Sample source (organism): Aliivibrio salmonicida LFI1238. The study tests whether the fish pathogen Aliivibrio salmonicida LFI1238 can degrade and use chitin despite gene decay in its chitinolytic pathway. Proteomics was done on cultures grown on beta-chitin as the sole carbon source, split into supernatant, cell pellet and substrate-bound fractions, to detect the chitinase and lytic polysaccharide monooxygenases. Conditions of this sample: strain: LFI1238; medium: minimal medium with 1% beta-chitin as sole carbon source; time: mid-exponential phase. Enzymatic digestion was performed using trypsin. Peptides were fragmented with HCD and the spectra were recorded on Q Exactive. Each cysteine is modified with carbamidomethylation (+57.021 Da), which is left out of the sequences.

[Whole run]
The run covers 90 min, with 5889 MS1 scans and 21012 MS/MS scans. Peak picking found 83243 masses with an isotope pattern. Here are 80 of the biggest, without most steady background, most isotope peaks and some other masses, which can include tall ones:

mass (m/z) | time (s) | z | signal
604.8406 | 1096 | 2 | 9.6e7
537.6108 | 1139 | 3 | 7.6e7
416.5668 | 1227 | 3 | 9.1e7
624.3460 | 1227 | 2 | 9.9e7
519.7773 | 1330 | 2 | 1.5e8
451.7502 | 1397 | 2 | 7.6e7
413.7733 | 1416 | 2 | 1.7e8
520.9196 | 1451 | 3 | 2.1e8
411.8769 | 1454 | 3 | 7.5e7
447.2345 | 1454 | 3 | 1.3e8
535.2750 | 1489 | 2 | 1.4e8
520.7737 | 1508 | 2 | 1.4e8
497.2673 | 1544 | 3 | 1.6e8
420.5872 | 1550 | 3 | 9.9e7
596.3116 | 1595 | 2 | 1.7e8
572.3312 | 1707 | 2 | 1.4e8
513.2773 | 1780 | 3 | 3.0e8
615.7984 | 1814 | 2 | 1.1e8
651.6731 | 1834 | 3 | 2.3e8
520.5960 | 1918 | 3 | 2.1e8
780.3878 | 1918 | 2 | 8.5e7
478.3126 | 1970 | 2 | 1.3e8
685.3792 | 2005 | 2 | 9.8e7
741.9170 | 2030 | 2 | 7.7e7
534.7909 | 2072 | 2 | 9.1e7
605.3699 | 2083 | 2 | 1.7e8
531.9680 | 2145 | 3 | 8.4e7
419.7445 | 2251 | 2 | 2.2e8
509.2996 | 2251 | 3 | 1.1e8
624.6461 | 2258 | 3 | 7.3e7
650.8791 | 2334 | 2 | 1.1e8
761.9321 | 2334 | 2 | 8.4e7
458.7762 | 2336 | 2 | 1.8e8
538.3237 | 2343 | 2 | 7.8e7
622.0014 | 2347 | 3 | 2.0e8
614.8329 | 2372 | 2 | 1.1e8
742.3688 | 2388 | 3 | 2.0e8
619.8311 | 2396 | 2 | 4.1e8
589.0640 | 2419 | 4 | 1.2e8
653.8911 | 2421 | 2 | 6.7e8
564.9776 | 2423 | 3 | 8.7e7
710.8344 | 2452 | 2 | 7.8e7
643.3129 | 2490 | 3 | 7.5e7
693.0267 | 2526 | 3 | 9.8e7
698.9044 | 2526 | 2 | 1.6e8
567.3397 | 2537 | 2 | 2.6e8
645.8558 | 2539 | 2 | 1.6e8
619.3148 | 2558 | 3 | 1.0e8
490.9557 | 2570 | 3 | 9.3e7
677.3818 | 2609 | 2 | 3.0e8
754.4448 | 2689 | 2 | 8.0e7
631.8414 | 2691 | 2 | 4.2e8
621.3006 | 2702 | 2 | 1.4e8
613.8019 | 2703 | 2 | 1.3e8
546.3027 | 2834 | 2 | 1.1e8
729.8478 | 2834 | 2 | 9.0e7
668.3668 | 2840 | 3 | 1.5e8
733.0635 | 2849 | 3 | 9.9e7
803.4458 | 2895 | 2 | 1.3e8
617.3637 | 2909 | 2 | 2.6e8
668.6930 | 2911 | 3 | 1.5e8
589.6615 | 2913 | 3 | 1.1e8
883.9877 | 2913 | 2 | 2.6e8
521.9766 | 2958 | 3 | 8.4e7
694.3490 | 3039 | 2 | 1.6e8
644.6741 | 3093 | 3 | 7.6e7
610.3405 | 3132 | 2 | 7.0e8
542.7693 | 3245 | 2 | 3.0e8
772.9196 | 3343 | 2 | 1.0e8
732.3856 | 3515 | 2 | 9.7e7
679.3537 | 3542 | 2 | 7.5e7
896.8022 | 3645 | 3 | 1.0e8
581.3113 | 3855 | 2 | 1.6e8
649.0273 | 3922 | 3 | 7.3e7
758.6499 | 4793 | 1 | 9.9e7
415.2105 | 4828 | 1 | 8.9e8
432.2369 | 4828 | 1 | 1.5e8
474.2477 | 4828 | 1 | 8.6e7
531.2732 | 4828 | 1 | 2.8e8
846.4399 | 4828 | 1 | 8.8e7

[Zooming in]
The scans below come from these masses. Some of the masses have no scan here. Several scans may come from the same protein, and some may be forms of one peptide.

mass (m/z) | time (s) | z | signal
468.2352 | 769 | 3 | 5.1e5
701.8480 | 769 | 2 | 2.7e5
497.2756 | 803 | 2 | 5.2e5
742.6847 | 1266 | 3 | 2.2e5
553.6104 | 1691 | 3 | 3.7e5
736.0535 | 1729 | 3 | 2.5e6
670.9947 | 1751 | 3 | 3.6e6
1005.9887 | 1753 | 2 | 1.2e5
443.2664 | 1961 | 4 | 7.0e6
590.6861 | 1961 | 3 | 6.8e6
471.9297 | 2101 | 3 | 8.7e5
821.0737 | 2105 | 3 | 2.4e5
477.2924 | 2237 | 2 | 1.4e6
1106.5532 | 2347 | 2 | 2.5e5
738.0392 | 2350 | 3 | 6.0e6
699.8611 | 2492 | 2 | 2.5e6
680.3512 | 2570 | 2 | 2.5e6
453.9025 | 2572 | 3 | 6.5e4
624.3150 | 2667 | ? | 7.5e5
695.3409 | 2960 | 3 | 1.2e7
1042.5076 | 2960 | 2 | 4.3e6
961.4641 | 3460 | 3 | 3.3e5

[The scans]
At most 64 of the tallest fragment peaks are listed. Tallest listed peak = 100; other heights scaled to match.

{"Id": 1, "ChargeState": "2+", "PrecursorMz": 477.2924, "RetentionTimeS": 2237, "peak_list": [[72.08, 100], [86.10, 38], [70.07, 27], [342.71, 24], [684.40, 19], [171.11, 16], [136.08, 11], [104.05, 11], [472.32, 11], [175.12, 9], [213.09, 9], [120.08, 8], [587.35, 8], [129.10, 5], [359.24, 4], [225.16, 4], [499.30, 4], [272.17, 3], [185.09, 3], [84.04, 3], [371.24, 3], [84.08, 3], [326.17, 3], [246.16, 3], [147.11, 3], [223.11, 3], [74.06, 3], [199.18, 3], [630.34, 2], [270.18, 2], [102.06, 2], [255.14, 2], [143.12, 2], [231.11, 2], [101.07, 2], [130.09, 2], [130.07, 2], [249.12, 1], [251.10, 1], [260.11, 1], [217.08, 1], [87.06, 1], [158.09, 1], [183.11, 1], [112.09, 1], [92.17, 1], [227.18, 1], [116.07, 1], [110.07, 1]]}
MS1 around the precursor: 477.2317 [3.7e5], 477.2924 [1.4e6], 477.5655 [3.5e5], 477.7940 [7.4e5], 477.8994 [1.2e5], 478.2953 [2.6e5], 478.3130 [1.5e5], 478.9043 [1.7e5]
First choice: LGVPDLIAR, almost certain
From: Imidazolonepropionase (hutI, B6ERX5)
Explained peaks: 175.12 -> y1; 246.16 -> y2; 359.24 -> y3; 472.32 -> y4; 587.35 -> y5; 684.40 -> y6; 342.71 -> y6^2; 171.11 -> b2; 270.18 -> b3; 158.09 -> y1-NH3; 143.12 -> a2; 185.09 -> int(PD-CO); 199.18 -> int(LI-CO); 213.09 -> int(PD); 227.18 -> int(LI); 326.17 -> int(PDL); 70.07 -> P immonium; 72.08 -> V immonium; 86.10 -> L/I immonium; 112.09 -> R-NH3 immonium

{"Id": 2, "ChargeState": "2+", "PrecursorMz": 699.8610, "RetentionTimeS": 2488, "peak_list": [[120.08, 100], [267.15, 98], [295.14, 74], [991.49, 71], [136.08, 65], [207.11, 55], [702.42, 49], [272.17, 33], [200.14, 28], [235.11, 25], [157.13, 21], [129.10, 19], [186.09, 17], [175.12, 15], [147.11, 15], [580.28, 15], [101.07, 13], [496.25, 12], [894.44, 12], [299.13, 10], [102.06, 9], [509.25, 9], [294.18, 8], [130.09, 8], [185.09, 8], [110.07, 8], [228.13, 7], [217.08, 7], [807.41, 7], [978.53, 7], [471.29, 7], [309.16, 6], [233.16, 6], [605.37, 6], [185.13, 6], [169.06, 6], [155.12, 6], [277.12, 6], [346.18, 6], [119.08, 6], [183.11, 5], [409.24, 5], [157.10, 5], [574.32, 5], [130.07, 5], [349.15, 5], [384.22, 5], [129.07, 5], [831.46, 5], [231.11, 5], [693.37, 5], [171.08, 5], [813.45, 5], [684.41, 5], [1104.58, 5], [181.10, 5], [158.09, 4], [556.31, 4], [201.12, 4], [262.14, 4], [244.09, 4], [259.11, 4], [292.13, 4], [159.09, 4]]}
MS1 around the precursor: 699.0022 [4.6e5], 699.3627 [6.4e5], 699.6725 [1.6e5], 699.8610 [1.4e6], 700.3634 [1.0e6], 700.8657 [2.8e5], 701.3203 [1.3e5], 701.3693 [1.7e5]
First choice: FFIPSNLAYGNR, almost certain
From: Peptidyl-prolyl cis-trans isomerase (fkpA, B6ERX2)
Explained peaks: 175.12 -> y1; 346.18 -> y3; 509.25 -> y4; 580.28 -> y5; 693.37 -> y6; 807.41 -> y7; 894.44 -> y8; 991.49 -> y9; 496.25 -> y9^2; 1104.58 -> y10; 295.14 -> b2; 158.09 -> y1-NH3; 267.15 -> a2; 157.10 -> int(PS-CO); 157.13 -> int(LA-CO); 185.09 -> int(PS); 185.13 -> int(LA); 200.14 -> int(NL-CO); 207.11 -> int(AY-CO); 228.13 -> int(NL); 235.11 -> int(AY); 292.13 -> int(AYG); 299.13 -> int(PSN); 120.08 -> F immonium; 136.08 -> Y immonium

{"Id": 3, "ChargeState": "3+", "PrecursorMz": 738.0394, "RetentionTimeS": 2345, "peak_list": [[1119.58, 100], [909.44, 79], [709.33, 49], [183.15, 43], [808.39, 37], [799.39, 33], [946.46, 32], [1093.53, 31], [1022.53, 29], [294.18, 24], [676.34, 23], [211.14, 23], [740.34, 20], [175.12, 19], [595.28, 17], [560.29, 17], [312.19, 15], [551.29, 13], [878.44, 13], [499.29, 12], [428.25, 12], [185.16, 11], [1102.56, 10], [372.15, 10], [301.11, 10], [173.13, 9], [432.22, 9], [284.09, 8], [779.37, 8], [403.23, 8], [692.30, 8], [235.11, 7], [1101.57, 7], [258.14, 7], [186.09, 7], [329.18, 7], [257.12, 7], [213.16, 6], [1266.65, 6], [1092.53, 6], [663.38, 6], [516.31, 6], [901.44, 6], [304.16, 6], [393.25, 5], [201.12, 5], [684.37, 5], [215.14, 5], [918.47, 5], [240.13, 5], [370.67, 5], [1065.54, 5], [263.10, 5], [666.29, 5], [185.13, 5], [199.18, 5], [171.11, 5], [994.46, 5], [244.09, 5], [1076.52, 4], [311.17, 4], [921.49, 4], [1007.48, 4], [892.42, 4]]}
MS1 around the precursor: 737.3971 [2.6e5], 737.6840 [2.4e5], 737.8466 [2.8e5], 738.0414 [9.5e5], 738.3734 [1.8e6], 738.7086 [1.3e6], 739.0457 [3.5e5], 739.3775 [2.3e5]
First choice: KEAVAGQDFFPLTVNYQER, almost certain
From: Polyribonucleotide nucleotidyltransferase (pnp, B6ENE6)
Explained peaks: 175.12 -> y1; 304.16 -> y2; 432.22 -> y3; 595.28 -> y4; 709.33 -> y5; 808.39 -> y6; 909.44 -> y7; 1022.53 -> y8; 1119.58 -> y9; 560.29 -> y9^2; 1266.65 -> y10; 258.14 -> b2; 329.18 -> b3; 428.25 -> b4; 499.29 -> b5; 684.37 -> b7; 799.39 -> b8; 946.46 -> b9; 1093.53 -> b10; 692.30 -> y5-NH3; 892.42 -> y7-NH3; 1101.57 -> y9-H2O; 1102.56 -> y9-NH3; 551.29 -> y9-H2O^2; 240.13 -> b2-H2O; 311.17 -> b3-H2O; 918.47 -> a9; 1065.54 -> a10; 171.11 -> int(AV); 173.13 -> int(TV-CO); 183.15 -> int(PL-CO); 186.09 -> int(GQ); 201.12 -> int(TV); 211.14 -> int(PL); 215.14 -> int(LT); 235.11 -> int(DF-CO); 244.09 -> int(QD); 257.12 -> int(AGQ); 263.10 -> int(DF); 294.18 -> int(PLT-H2O); 301.11 -> int(GQD); 312.19 -> int(PLT); 372.15 -> int(AGQD)

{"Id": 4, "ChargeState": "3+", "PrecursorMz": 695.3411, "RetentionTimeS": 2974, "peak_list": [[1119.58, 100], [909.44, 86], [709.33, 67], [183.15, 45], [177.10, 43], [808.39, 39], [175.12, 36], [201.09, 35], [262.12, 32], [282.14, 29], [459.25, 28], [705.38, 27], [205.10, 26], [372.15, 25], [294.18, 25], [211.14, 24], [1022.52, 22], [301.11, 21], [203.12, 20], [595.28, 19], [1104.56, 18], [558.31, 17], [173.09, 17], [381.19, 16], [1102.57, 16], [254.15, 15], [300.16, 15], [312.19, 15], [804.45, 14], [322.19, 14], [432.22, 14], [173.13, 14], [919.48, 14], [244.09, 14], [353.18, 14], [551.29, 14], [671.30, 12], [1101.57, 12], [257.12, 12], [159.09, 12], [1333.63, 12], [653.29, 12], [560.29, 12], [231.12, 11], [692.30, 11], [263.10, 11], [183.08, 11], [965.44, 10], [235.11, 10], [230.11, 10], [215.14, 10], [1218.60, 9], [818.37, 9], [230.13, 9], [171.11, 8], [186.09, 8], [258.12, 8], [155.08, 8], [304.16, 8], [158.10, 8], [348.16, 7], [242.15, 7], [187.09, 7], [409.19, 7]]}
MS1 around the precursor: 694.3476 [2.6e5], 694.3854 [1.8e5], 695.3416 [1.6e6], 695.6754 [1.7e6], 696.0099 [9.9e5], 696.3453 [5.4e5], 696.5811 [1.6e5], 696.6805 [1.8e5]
Compared with scan 3, the neutral mass is about 128.09 Da lighter. The peaks in common include that scan's y3, y4, y5, y6, y7, y8, y9 and y9^2. Shifted by that mass: that scan's b3 to 201.09 (b2 here), b4 to 300.16 (b3 here), b8 to 671.30 (b7 here), b9 to 818.37 (b8 here), b10 to 965.44 (b9 here).
First choice: EAVAGQDFFPLTVNYQER, almost certain
From: Polyribonucleotide nucleotidyltransferase (pnp, B6ENE6)
Explained peaks: 175.12 -> y1; 304.16 -> y2; 432.22 -> y3; 595.28 -> y4; 709.33 -> y5; 808.39 -> y6; 909.44 -> y7; 1022.52 -> y8; 1119.58 -> y9; 560.29 -> y9^2; 201.09 -> b2; 300.16 -> b3; 671.30 -> b7; 818.37 -> b8; 965.44 -> b9; 692.30 -> y5-NH3; 1101.57 -> y9-H2O; 551.29 -> y9-H2O^2; 183.08 -> b2-H2O; 282.14 -> b3-H2O; 353.18 -> b4-H2O; 653.29 -> b7-H2O; 173.09 -> a2; 171.11 -> int(AV); 183.15 -> int(PL-CO); 186.09 -> int(GQ); 211.14 -> int(PL); 215.14 -> int(LT); 235.11 -> int(DF-CO); 242.15 -> int(AVA); 244.09 -> int(QD); 257.12 -> int(AGQ); 263.10 -> int(DF); 294.18 -> int(PLT-H2O); 301.11 -> int(GQD); 312.19 -> int(PLT); 372.15 -> int(AGQD); 1102.57 -> y9-H2O M+1

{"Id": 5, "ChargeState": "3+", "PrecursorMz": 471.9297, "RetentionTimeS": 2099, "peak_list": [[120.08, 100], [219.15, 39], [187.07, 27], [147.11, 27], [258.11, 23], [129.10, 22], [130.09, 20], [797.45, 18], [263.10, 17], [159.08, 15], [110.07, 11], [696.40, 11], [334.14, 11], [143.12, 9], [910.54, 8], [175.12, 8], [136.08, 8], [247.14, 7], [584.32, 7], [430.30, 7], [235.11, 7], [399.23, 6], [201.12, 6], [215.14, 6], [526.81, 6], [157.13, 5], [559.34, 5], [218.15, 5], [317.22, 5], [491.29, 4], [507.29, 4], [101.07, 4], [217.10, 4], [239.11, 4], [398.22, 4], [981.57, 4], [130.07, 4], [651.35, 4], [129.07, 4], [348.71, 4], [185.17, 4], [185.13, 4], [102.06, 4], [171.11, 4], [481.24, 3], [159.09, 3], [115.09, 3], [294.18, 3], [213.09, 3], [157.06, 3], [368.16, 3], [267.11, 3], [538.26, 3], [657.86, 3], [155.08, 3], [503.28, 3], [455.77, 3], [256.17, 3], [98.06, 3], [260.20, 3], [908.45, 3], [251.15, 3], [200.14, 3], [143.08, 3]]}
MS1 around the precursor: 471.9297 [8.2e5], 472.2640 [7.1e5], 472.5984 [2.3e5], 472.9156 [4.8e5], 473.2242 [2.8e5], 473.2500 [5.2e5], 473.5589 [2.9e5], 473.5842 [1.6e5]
First choice: VFDAALTHELGIK, almost certain
From: Imidazolonepropionase (hutI, B6ERX5)
Explained peaks: 147.11 -> y1; 260.20 -> y2; 317.22 -> y3; 430.30 -> y4; 559.34 -> y5; 696.40 -> y6; 348.71 -> y6^2; 797.45 -> y7; 399.23 -> y7^2; 910.54 -> y8; 455.77 -> y8^2; 981.57 -> y9; 491.29 -> y9^2; 526.81 -> y10^2; 584.32 -> y11^2; 657.86 -> y12^2; 247.14 -> b2; 129.10 -> y1-H2O; 130.09 -> y1-NH3; 219.15 -> a2; 115.09 -> int(AA-CO); 143.08 -> int(AA); 143.12 -> int(LG-CO); 157.13 -> int(AL-CO); 159.08 -> int(DA-CO); 171.11 -> int(LG); 185.13 -> int(AL); 187.07 -> int(DA); 215.14 -> int(LT); 235.11 -> int(FD-CO); 239.11 -> int(TH); 256.17 -> int(AAL); 258.11 -> int(DAA); 263.10 -> int(FD); 267.11 -> int(HE); 334.14 -> int(FDA); 368.16 -> int(THE); 481.24 -> int(LTHE); 102.06 -> E immonium; 110.07 -> H immonium; 120.08 -> F immonium

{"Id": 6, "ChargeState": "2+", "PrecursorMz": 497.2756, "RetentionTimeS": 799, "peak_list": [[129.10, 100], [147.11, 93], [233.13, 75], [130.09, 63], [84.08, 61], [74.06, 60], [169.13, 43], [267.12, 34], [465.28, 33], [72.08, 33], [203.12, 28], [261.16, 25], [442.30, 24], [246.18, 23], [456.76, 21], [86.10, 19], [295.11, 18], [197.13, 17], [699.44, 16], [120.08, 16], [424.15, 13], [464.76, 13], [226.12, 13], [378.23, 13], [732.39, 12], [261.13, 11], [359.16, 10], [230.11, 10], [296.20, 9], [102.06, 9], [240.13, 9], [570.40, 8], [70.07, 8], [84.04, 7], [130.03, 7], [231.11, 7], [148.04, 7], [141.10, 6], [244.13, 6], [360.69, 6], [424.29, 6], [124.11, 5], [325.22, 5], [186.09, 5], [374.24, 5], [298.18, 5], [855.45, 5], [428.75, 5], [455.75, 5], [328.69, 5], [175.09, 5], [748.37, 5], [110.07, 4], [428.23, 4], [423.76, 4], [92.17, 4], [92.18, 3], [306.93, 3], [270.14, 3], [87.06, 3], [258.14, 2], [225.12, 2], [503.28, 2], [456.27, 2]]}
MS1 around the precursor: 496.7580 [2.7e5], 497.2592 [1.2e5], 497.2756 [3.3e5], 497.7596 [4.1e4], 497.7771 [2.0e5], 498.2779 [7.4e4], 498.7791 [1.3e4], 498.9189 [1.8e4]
First choice: M(ox)FEKPVVK, almost certain
From: Polyribonucleotide nucleotidyltransferase (pnp, B6ENE6)
Explained peaks: 147.11 -> y1; 246.18 -> y2; 442.30 -> y4; 570.40 -> y5; 699.44 -> y6; 423.76 -> y7^2; 295.11 -> b2; 424.15 -> b3; 748.37 -> b6; 129.10 -> y1-H2O; 130.09 -> y1-NH3; 424.29 -> y4-H2O; 231.11 -> b2-CH4SO; 267.12 -> a2; 465.28 -> prec-CH4SO^2; 296.20 -> int(PVV); 325.22 -> int(KPV); 70.07 -> P immonium; 72.08 -> V immonium; 84.04 -> E-H2O immonium; 84.08 -> K-NH3 immonium; 102.06 -> E immonium; 120.08 -> F immonium

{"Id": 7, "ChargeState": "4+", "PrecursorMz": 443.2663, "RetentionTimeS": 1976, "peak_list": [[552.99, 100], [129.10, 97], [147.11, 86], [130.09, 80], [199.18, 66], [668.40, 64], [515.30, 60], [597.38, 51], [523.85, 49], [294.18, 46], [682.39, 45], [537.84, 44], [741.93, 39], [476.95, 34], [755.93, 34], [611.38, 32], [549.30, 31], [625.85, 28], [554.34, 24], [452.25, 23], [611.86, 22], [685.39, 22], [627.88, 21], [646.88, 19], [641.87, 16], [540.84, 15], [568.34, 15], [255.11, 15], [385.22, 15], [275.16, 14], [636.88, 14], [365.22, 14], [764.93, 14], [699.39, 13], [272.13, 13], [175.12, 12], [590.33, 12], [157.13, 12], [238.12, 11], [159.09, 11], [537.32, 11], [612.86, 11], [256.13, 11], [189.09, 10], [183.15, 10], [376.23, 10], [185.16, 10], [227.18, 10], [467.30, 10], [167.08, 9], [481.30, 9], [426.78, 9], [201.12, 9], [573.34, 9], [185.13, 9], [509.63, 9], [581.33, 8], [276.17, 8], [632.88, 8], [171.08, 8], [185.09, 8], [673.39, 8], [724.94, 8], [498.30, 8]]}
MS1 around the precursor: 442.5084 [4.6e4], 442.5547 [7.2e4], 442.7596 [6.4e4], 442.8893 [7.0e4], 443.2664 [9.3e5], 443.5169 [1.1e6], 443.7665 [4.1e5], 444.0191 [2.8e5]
First choice: LIDRPIRPLFPSAFK, almost certain
From: Polyribonucleotide nucleotidyltransferase (pnp, B6ENE6)
Explained peaks: 147.11 -> y1; 294.18 -> y2; 365.22 -> y3; 452.25 -> y4; 549.30 -> y5; 275.16 -> y5^2; 636.88 -> y11^2; 476.95 -> y12^3; 515.30 -> y13^3; 552.99 -> y14^3; 227.18 -> b2; 481.30 -> b8^2; 537.84 -> b9^2; 611.38 -> b10^2; 129.10 -> y1-H2O; 130.09 -> y1-NH3; 276.17 -> y2-H2O; 627.88 -> y11-H2O^2; 199.18 -> a2; 167.08 -> int(PS-H2O); 185.09 -> int(PS); 238.12 -> int(PSA-H2O); 256.13 -> int(PSA); 272.13 -> int(DR); 385.22 -> int(IDR)

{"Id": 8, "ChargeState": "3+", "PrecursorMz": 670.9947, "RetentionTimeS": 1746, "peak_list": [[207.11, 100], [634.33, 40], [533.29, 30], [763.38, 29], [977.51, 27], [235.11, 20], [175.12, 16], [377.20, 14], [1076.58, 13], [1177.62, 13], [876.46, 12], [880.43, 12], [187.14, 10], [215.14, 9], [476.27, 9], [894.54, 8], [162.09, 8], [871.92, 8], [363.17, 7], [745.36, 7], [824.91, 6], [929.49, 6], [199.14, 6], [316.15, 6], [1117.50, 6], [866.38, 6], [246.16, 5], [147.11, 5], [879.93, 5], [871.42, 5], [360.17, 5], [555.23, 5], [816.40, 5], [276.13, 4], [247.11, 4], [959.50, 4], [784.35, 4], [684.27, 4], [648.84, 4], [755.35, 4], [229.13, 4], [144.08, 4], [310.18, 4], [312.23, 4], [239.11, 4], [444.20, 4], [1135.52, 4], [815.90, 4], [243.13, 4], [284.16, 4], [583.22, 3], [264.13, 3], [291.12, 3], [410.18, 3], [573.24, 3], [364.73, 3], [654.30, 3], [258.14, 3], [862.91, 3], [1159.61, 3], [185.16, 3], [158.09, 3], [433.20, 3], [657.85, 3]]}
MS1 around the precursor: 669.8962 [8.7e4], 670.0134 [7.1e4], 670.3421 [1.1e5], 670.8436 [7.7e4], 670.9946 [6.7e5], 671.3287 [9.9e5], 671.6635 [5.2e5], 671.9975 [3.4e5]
First choice: SFQYGNHTVTLETGVMAR, almost certain
From: Polyribonucleotide nucleotidyltransferase (pnp, B6ENE6)
Explained peaks: 175.12 -> y1; 246.16 -> y2; 377.20 -> y3; 476.27 -> y4; 533.29 -> y5; 634.33 -> y6; 763.38 -> y7; 876.46 -> y8; 977.51 -> y9; 1076.58 -> y10; 1177.62 -> y11; 657.85 -> y12^2; 824.91 -> y15^2; 235.11 -> b2; 363.17 -> b3; 1135.52 -> b10; 158.09 -> y1-NH3; 229.13 -> y2-NH3; 360.17 -> y3-NH3; 745.36 -> y7-H2O; 959.50 -> y9-H2O; 1159.61 -> y11-H2O; 648.84 -> y12-H2O^2; 815.90 -> y15-H2O^2; 816.40 -> y15-NH3^2; 879.93 -> y16-H2O^2; 880.43 -> y16-NH3^2; 1117.50 -> b10-H2O; 207.11 -> a2; 187.14 -> int(TL-CO); 215.14 -> int(TL); 239.11 -> int(HT); 243.13 -> int(LE); 258.14 -> int(TGV); 276.13 -> int(FQ); 410.18 -> int(GNHT)

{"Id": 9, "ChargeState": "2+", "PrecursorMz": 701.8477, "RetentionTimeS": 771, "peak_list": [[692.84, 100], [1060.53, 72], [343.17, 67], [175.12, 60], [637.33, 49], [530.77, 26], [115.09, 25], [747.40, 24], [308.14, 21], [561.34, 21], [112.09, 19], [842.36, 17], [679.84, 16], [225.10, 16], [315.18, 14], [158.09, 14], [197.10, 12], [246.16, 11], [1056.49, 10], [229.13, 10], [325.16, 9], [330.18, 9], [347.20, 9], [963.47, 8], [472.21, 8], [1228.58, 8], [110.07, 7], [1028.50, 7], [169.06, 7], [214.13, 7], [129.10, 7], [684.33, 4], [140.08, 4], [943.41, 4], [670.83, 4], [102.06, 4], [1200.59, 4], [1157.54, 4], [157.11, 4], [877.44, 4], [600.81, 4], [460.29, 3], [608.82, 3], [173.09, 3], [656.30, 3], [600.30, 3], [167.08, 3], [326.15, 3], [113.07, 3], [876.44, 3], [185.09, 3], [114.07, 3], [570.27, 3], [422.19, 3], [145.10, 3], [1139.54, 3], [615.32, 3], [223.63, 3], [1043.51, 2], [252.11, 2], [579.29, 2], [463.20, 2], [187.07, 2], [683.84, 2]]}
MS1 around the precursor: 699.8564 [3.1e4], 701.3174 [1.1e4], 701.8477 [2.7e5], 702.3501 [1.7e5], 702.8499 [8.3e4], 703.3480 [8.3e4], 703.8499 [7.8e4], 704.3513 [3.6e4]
First choice: EGRPSEGETLTAR, almost certain
From: Polyribonucleotide nucleotidyltransferase (pnp, B6ENE6)
Explained peaks: 175.12 -> y1; 246.16 -> y2; 347.20 -> y3; 460.29 -> y4; 561.34 -> y5; 747.40 -> y7; 876.44 -> y8; 963.47 -> y9; 1060.53 -> y10; 530.77 -> y10^2; 608.82 -> y11^2; 637.33 -> y12^2; 187.07 -> b2; 343.17 -> b3; 656.30 -> b6; 842.36 -> b8; 943.41 -> b9; 472.21 -> b9^2; 1056.49 -> b10; 1157.54 -> b11; 1228.58 -> b12; 157.11 -> y1-H2O; 158.09 -> y1-NH3; 229.13 -> y2-NH3; 330.18 -> y3-NH3; 600.30 -> y11-NH3^2; 169.06 -> b2-H2O; 325.16 -> b3-H2O; 326.15 -> b3-NH3; 463.20 -> b9-H2O^2; 1139.54 -> b11-H2O; 570.27 -> b11-H2O^2; 102.06 -> a1; 315.18 -> a3; 1028.50 -> a10; 1200.59 -> a12; 692.84 -> prec-H2O^2; 145.10 -> int(TA-CO); 167.08 -> int(PS-H2O); 173.09 -> int(TA); 185.09 -> int(PS); 214.13 -> int(GR); 112.09 -> R-NH3 immonium; 600.81 -> y11-NH3^2 M+1

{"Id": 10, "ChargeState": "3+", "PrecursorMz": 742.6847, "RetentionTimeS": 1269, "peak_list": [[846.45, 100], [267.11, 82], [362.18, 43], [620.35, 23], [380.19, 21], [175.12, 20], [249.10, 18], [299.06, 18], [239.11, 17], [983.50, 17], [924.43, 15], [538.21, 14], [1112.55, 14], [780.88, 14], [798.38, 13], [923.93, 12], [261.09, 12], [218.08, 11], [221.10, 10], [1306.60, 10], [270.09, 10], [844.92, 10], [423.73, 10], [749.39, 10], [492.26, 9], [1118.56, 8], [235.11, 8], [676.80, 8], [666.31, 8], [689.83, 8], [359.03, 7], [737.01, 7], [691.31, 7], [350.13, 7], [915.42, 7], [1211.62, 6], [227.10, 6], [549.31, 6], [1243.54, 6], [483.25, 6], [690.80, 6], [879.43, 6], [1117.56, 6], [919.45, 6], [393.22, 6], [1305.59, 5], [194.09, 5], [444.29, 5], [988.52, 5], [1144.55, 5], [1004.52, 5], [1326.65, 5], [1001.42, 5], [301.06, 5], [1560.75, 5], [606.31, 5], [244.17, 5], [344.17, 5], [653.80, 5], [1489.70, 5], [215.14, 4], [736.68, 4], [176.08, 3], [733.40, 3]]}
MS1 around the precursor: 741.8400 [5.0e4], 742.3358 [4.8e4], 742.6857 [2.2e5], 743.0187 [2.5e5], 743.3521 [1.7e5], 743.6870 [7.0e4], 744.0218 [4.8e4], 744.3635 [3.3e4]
First choice: no reliable match

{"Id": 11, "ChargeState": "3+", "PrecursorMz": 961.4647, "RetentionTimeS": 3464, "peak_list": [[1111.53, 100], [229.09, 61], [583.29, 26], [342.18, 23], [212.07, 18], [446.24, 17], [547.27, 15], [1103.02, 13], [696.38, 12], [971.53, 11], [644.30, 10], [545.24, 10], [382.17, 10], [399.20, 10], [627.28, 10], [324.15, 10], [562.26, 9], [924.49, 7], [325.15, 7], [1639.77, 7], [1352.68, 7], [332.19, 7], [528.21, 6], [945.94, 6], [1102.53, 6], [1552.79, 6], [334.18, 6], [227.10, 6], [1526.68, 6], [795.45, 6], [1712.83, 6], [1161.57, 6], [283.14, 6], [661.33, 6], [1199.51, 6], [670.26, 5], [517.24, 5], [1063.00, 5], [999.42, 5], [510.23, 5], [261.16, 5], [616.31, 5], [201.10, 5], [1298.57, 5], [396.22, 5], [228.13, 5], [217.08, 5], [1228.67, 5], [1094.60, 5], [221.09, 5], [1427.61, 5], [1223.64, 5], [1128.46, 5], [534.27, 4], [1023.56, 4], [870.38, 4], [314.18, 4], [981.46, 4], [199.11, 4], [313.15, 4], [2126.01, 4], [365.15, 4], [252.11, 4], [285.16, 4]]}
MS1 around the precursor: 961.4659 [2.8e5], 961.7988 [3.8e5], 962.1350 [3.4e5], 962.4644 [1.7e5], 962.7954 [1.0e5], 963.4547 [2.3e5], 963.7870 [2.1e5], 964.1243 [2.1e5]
First choice: NNIGYVPPEWCSIEEAVEVIHNAGGK, almost certain
From: Polymerase/histidinol phosphatase N-terminal domain-containing protein (VSAL_I1155, B6EJA8)
Explained peaks: 261.16 -> y3; 332.19 -> y4; 446.24 -> y5; 583.29 -> y6; 696.38 -> y7; 795.45 -> y8; 924.49 -> y9; 1023.56 -> y10; 1094.60 -> y11; 1223.64 -> y12; 1352.68 -> y13; 1552.79 -> y15; 1712.83 -> y16; 1063.00 -> y19^2; 1111.53 -> y20^2; 229.09 -> b2; 342.18 -> b3; 399.20 -> b4; 562.26 -> b5; 661.33 -> b6; 1102.53 -> y20-H2O^2; 1103.02 -> y20-NH3^2; 212.07 -> b2-NH3; 325.15 -> b3-NH3; 382.17 -> b4-NH3; 545.24 -> b5-NH3; 644.30 -> b6-NH3; 201.10 -> a2; 314.18 -> a3; 534.27 -> a5; 199.11 -> int(PE-CO); 221.09 -> int(GY); 227.10 -> int(PE); 228.13 -> int(NI); 252.11 -> int(HN); 285.16 -> int(NIG); 324.15 -> int(PPE); 334.18 -> int(IGY); 510.23 -> int(PPEW); 670.26 -> int(PPEWC)

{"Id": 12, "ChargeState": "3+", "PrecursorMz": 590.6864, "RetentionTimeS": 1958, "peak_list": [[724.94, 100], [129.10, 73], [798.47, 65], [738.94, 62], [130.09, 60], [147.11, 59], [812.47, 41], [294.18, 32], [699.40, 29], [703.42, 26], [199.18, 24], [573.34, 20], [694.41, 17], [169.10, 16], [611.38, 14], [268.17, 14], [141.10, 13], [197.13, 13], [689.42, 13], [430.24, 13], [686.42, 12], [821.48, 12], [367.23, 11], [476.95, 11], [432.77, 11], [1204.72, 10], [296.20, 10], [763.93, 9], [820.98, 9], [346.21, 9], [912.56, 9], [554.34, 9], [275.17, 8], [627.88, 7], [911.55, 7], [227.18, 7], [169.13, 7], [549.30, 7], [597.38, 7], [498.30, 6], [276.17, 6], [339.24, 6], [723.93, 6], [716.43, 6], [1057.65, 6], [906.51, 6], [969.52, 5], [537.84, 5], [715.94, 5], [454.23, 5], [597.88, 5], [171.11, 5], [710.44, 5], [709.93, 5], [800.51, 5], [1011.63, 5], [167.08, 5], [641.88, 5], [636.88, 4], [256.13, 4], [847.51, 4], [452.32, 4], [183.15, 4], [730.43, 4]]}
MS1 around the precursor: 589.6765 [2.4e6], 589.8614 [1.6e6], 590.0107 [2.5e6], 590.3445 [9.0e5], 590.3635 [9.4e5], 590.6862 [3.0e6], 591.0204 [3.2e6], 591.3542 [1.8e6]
The same neutral mass as scan 7, at another charge and at about the same time. Recurring here: that scan's b2, b9^2, b10^2, y1, y2, y5, y11^2 and y12^3.
First choice: LIDRPIRPLFPSAFK, almost certain
From: Polyribonucleotide nucleotidyltransferase (pnp, B6ENE6)
Explained peaks: 147.11 -> y1; 294.18 -> y2; 549.30 -> y5; 906.51 -> y8; 636.88 -> y11^2; 476.95 -> y12^3; 227.18 -> b2; 498.30 -> b4; 432.77 -> b7^2; 537.84 -> b9^2; 611.38 -> b10^2; 703.42 -> b12^2; 738.94 -> b13^2; 812.47 -> b14^2; 129.10 -> y1-H2O; 130.09 -> y1-NH3; 276.17 -> y2-H2O; 627.88 -> y11-H2O^2; 763.93 -> y13-NH3^2; 346.21 -> b6-NH3^2; 847.51 -> b7-NH3; 1057.65 -> b9-NH3; 1204.72 -> b10-NH3; 694.41 -> b12-H2O^2; 730.43 -> b13-NH3^2; 199.18 -> a2; 256.13 -> int(PSA)

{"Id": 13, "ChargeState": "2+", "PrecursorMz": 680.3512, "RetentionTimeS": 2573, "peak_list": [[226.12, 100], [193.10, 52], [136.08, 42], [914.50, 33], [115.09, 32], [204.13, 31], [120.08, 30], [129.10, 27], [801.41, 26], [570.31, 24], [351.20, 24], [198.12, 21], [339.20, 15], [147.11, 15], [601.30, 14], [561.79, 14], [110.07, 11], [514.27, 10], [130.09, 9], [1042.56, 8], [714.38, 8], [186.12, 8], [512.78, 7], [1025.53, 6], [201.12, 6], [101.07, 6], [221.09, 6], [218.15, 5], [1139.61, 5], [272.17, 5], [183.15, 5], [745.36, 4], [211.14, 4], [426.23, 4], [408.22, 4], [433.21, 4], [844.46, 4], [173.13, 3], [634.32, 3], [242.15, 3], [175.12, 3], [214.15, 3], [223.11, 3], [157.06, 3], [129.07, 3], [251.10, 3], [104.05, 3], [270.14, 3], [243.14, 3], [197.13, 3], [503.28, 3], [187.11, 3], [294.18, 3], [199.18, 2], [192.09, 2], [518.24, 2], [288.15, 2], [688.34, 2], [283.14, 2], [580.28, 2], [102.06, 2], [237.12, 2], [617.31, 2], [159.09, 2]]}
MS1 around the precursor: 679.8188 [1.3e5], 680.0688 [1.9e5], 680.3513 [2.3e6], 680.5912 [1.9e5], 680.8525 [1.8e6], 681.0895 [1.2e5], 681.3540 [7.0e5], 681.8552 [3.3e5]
First choice: GYPQLSLSYFGK, almost certain
From: Uncharacterized protein (VSAL_I1500, B6EL85)
Explained peaks: 147.11 -> y1; 204.13 -> y2; 351.20 -> y3; 514.27 -> y4; 601.30 -> y5; 714.38 -> y6; 801.41 -> y7; 914.50 -> y8; 1042.56 -> y9; 1139.61 -> y10; 570.31 -> y10^2; 221.09 -> b2; 129.10 -> y1-H2O; 130.09 -> y1-NH3; 186.12 -> y2-H2O; 187.11 -> y2-NH3; 1025.53 -> y9-NH3; 512.78 -> y9-H2O^2; 561.79 -> y10-NH3^2; 193.10 -> a2; 173.13 -> int(LS-CO); 198.12 -> int(PQ-CO); 201.12 -> int(LS); 214.15 -> int(QL-CO); 223.11 -> int(SY-CO); 226.12 -> int(PQ); 242.15 -> int(QL); 251.10 -> int(SY); 270.14 -> int(SLS-H2O); 288.15 -> int(SLS); 339.20 -> int(PQL); 426.23 -> int(PQLS); 101.07 -> Q immonium; 120.08 -> F immonium; 136.08 -> Y immonium

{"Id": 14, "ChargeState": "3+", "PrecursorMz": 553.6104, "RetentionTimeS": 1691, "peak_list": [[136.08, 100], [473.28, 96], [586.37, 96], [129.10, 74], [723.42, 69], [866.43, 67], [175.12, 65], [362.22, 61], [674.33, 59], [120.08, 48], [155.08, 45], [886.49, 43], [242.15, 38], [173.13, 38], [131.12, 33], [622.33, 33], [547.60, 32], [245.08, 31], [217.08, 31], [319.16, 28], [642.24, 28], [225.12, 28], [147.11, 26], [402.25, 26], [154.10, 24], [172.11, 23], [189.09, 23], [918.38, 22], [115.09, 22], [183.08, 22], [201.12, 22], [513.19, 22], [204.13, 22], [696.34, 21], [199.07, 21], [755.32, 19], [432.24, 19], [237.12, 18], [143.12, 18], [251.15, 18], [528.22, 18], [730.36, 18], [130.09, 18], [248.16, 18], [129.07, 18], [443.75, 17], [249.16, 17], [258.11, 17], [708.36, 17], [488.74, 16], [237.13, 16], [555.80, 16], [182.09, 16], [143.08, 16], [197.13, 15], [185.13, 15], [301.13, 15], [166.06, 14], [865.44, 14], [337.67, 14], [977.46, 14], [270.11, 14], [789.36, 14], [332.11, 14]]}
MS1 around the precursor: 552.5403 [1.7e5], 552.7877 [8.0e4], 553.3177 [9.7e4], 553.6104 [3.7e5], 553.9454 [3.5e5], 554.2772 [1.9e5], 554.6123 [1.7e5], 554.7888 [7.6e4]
First choice: QASEDELYHLAVQR, almost certain
From: Imidazolonepropionase (hutI, B6ERX5)
Explained peaks: 175.12 -> y1; 402.25 -> y3; 473.28 -> y4; 586.37 -> y5; 723.42 -> y6; 362.22 -> y6^2; 886.49 -> y7; 443.75 -> y7^2; 622.33 -> y10^2; 730.36 -> y12^2; 555.80 -> y9-H2O^2; 182.09 -> b2-H2O; 183.08 -> b2-NH3; 270.11 -> b3-NH3; 513.19 -> b5-H2O; 642.24 -> b6-H2O; 755.32 -> b7-H2O; 918.38 -> b8-H2O; 528.22 -> b9-H2O^2; 172.11 -> a2; 547.60 -> prec-H2O^3; 185.13 -> int(LA); 189.09 -> int(SE-CO); 199.07 -> int(SE-H2O); 217.08 -> int(SE); 245.08 -> int(ED); 251.15 -> int(HL); 301.13 -> int(YH); 332.11 -> int(SED); 136.08 -> Y immonium

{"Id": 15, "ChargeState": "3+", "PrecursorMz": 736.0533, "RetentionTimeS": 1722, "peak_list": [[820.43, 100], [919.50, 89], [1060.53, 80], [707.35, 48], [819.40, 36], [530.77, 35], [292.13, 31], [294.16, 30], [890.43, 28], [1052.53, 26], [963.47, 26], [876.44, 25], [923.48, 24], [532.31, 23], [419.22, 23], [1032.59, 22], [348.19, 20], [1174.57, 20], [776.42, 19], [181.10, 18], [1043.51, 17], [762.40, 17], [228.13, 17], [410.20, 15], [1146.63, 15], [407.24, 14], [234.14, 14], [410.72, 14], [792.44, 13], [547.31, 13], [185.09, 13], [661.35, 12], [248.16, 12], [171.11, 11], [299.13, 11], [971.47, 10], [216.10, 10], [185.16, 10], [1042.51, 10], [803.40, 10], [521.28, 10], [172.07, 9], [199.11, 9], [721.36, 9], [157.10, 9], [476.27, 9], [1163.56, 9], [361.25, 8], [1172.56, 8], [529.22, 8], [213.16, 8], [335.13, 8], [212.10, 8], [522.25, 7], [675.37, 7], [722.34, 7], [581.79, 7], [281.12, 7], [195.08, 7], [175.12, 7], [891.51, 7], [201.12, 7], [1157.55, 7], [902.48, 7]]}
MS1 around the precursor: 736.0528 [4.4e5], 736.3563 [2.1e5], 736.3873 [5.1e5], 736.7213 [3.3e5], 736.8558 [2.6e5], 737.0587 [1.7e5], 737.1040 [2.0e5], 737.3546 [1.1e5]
First choice: VGHINGELVLNPSNTELANSK, almost certain
From: Polyribonucleotide nucleotidyltransferase (pnp, B6ENE6)
Explained peaks: 234.14 -> y2; 348.19 -> y3; 419.22 -> y4; 532.31 -> y5; 661.35 -> y6; 762.40 -> y7; 876.44 -> y8; 963.47 -> y9; 1060.53 -> y10; 530.77 -> y10^2; 1174.57 -> y11; 157.10 -> b2; 294.16 -> b3; 407.24 -> b4; 521.28 -> b5; 707.35 -> b7; 820.43 -> b8; 410.72 -> b8^2; 919.50 -> b9; 1032.59 -> b10; 1146.63 -> b11; 1042.51 -> y10-H2O; 1043.51 -> y10-NH3; 522.25 -> y10-NH3^2; 1157.55 -> y11-NH3; 803.40 -> b8-NH3; 902.48 -> b9-NH3; 792.44 -> a8; 172.07 -> int(NG); 185.09 -> int(PS); 185.16 -> int(LV-CO); 212.10 -> int(NP); 213.16 -> int(LV); 216.10 -> int(NT); 228.13 -> int(IN); 281.12 -> int(NPS-H2O); 299.13 -> int(NPS); 529.22 -> int(PSNTE)
Another precursor seems to contribute: GAYQEFTQADLTK (2+, m/z 736.36): 248.16 -> y2; 292.13 -> b3; 361.25 -> y3; 476.27 -> y4; 547.31 -> y5; 675.37 -> y6; 776.42 -> y7; 923.48 -> y8; 1052.53 -> y9

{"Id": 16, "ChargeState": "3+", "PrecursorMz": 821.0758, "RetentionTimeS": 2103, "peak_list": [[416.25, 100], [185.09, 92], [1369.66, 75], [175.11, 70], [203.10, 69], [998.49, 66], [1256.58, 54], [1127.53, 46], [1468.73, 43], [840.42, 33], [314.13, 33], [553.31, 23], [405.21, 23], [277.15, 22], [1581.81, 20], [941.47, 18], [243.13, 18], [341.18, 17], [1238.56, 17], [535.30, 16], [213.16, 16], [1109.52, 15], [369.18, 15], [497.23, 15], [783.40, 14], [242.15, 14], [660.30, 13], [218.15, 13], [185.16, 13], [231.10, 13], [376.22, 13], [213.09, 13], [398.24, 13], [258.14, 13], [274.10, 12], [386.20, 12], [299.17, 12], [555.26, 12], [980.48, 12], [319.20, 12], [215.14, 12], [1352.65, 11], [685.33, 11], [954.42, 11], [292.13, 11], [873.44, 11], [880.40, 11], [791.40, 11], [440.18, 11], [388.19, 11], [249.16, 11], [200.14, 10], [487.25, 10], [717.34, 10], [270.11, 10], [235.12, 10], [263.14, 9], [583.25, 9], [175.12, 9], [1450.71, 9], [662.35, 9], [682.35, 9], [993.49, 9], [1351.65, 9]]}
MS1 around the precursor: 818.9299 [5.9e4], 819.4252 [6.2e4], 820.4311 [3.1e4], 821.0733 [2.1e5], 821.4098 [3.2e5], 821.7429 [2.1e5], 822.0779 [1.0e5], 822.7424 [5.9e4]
First choice: TTESGLQYLVLEEGTGTEHPTAK, almost certain
From: Peptidyl-prolyl cis-trans isomerase (fkpA, B6ERX2)
Explained peaks: 218.15 -> y2; 319.20 -> y3; 416.25 -> y4; 553.31 -> y5; 277.15 -> y5^2; 682.35 -> y6; 783.40 -> y7; 840.42 -> y8; 941.47 -> y9; 998.49 -> y10; 1127.53 -> y11; 1256.58 -> y12; 1369.66 -> y13; 685.33 -> y13^2; 1468.73 -> y14; 1581.81 -> y15; 203.10 -> b2; 717.34 -> b7; 880.40 -> b8; 993.49 -> b9; 200.14 -> y2-H2O; 398.24 -> y4-H2O; 535.30 -> y5-H2O; 980.48 -> y10-H2O; 1109.52 -> y11-H2O; 555.26 -> y11-H2O^2; 1238.56 -> y12-H2O; 1351.65 -> y13-H2O; 1450.71 -> y14-H2O; 185.09 -> b2-H2O; 314.13 -> b3-H2O; 175.11 -> a2; 185.16 -> int(LV-CO); 213.09 -> int(TE-H2O); 213.16 -> int(LV); 215.14 -> int(LE-CO); 231.10 -> int(TE); 235.12 -> int(HP); 242.15 -> int(LQ); 243.13 -> int(LE); 258.14 -> int(SGL); 274.10 -> int(ESG); 292.13 -> int(QY); 299.17 -> int(GLQ); 376.22 -> int(YLV); 386.20 -> int(SGLQ); 405.21 -> int(LQY); 1352.65 -> y13-H2O M+1

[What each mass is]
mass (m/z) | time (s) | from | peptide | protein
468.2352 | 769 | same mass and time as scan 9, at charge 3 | EGRPSEGETLTAR | pnp
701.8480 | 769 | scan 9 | EGRPSEGETLTAR | pnp
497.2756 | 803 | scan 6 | M(ox)FEKPVVK | pnp
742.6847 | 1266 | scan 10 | unknown | -
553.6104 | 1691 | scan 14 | QASEDELYHLAVQR | hutI
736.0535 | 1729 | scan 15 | VGHINGELVLNPSNTELANSK | pnp
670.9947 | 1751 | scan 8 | SFQYGNHTVTLETGVMAR | pnp
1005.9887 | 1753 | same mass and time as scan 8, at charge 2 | SFQYGNHTVTLETGVMAR | pnp
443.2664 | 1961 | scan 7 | LIDRPIRPLFPSAFK | pnp
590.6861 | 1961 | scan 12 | LIDRPIRPLFPSAFK | pnp
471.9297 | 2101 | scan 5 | VFDAALTHELGIK | hutI
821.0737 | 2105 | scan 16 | TTESGLQYLVLEEGTGTEHPTAK | fkpA
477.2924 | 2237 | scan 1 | LGVPDLIAR | hutI
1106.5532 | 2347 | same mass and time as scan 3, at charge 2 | KEAVAGQDFFPLTVNYQER | pnp
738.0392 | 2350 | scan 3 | KEAVAGQDFFPLTVNYQER | pnp
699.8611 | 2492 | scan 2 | FFIPSNLAYGNR | fkpA
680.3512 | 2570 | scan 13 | GYPQLSLSYFGK | Uncharacterized protein (B6EL85)
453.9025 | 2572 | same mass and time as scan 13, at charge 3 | GYPQLSLSYFGK | Uncharacterized protein (B6EL85)
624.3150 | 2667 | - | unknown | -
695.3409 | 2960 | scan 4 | EAVAGQDFFPLTVNYQER | pnp
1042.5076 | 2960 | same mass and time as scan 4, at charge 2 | EAVAGQDFFPLTVNYQER | pnp
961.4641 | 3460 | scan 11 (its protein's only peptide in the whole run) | NNIGYVPPEWCSIEEAVEVIHNAGGK | Polymerase/histidinol phosphatase N-terminal domain-containing protein (B6EJA8) (rests on one peptide)

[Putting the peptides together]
- Scans 1, 5 and 14: 3 peptides of Imidazolonepropionase (hutI, B6ERX5). These scans cover residues 113-126, 228-240 and 390-398 of its 407 residues.
- Scans 2 and 16: 2 peptides of Peptidyl-prolyl cis-trans isomerase (fkpA, B6ERX2). These scans cover residues 50-72 and 125-136 of its 157 residues.
- Scans 3, 4, 6, 7, 8, 9, 12 and 15: 7 peptides of Polyribonucleotide nucleotidyltransferase (pnp, B6ENE6). These scans cover residues 1-26, 49-67, 82-109 and 155-175 of its 709 residues.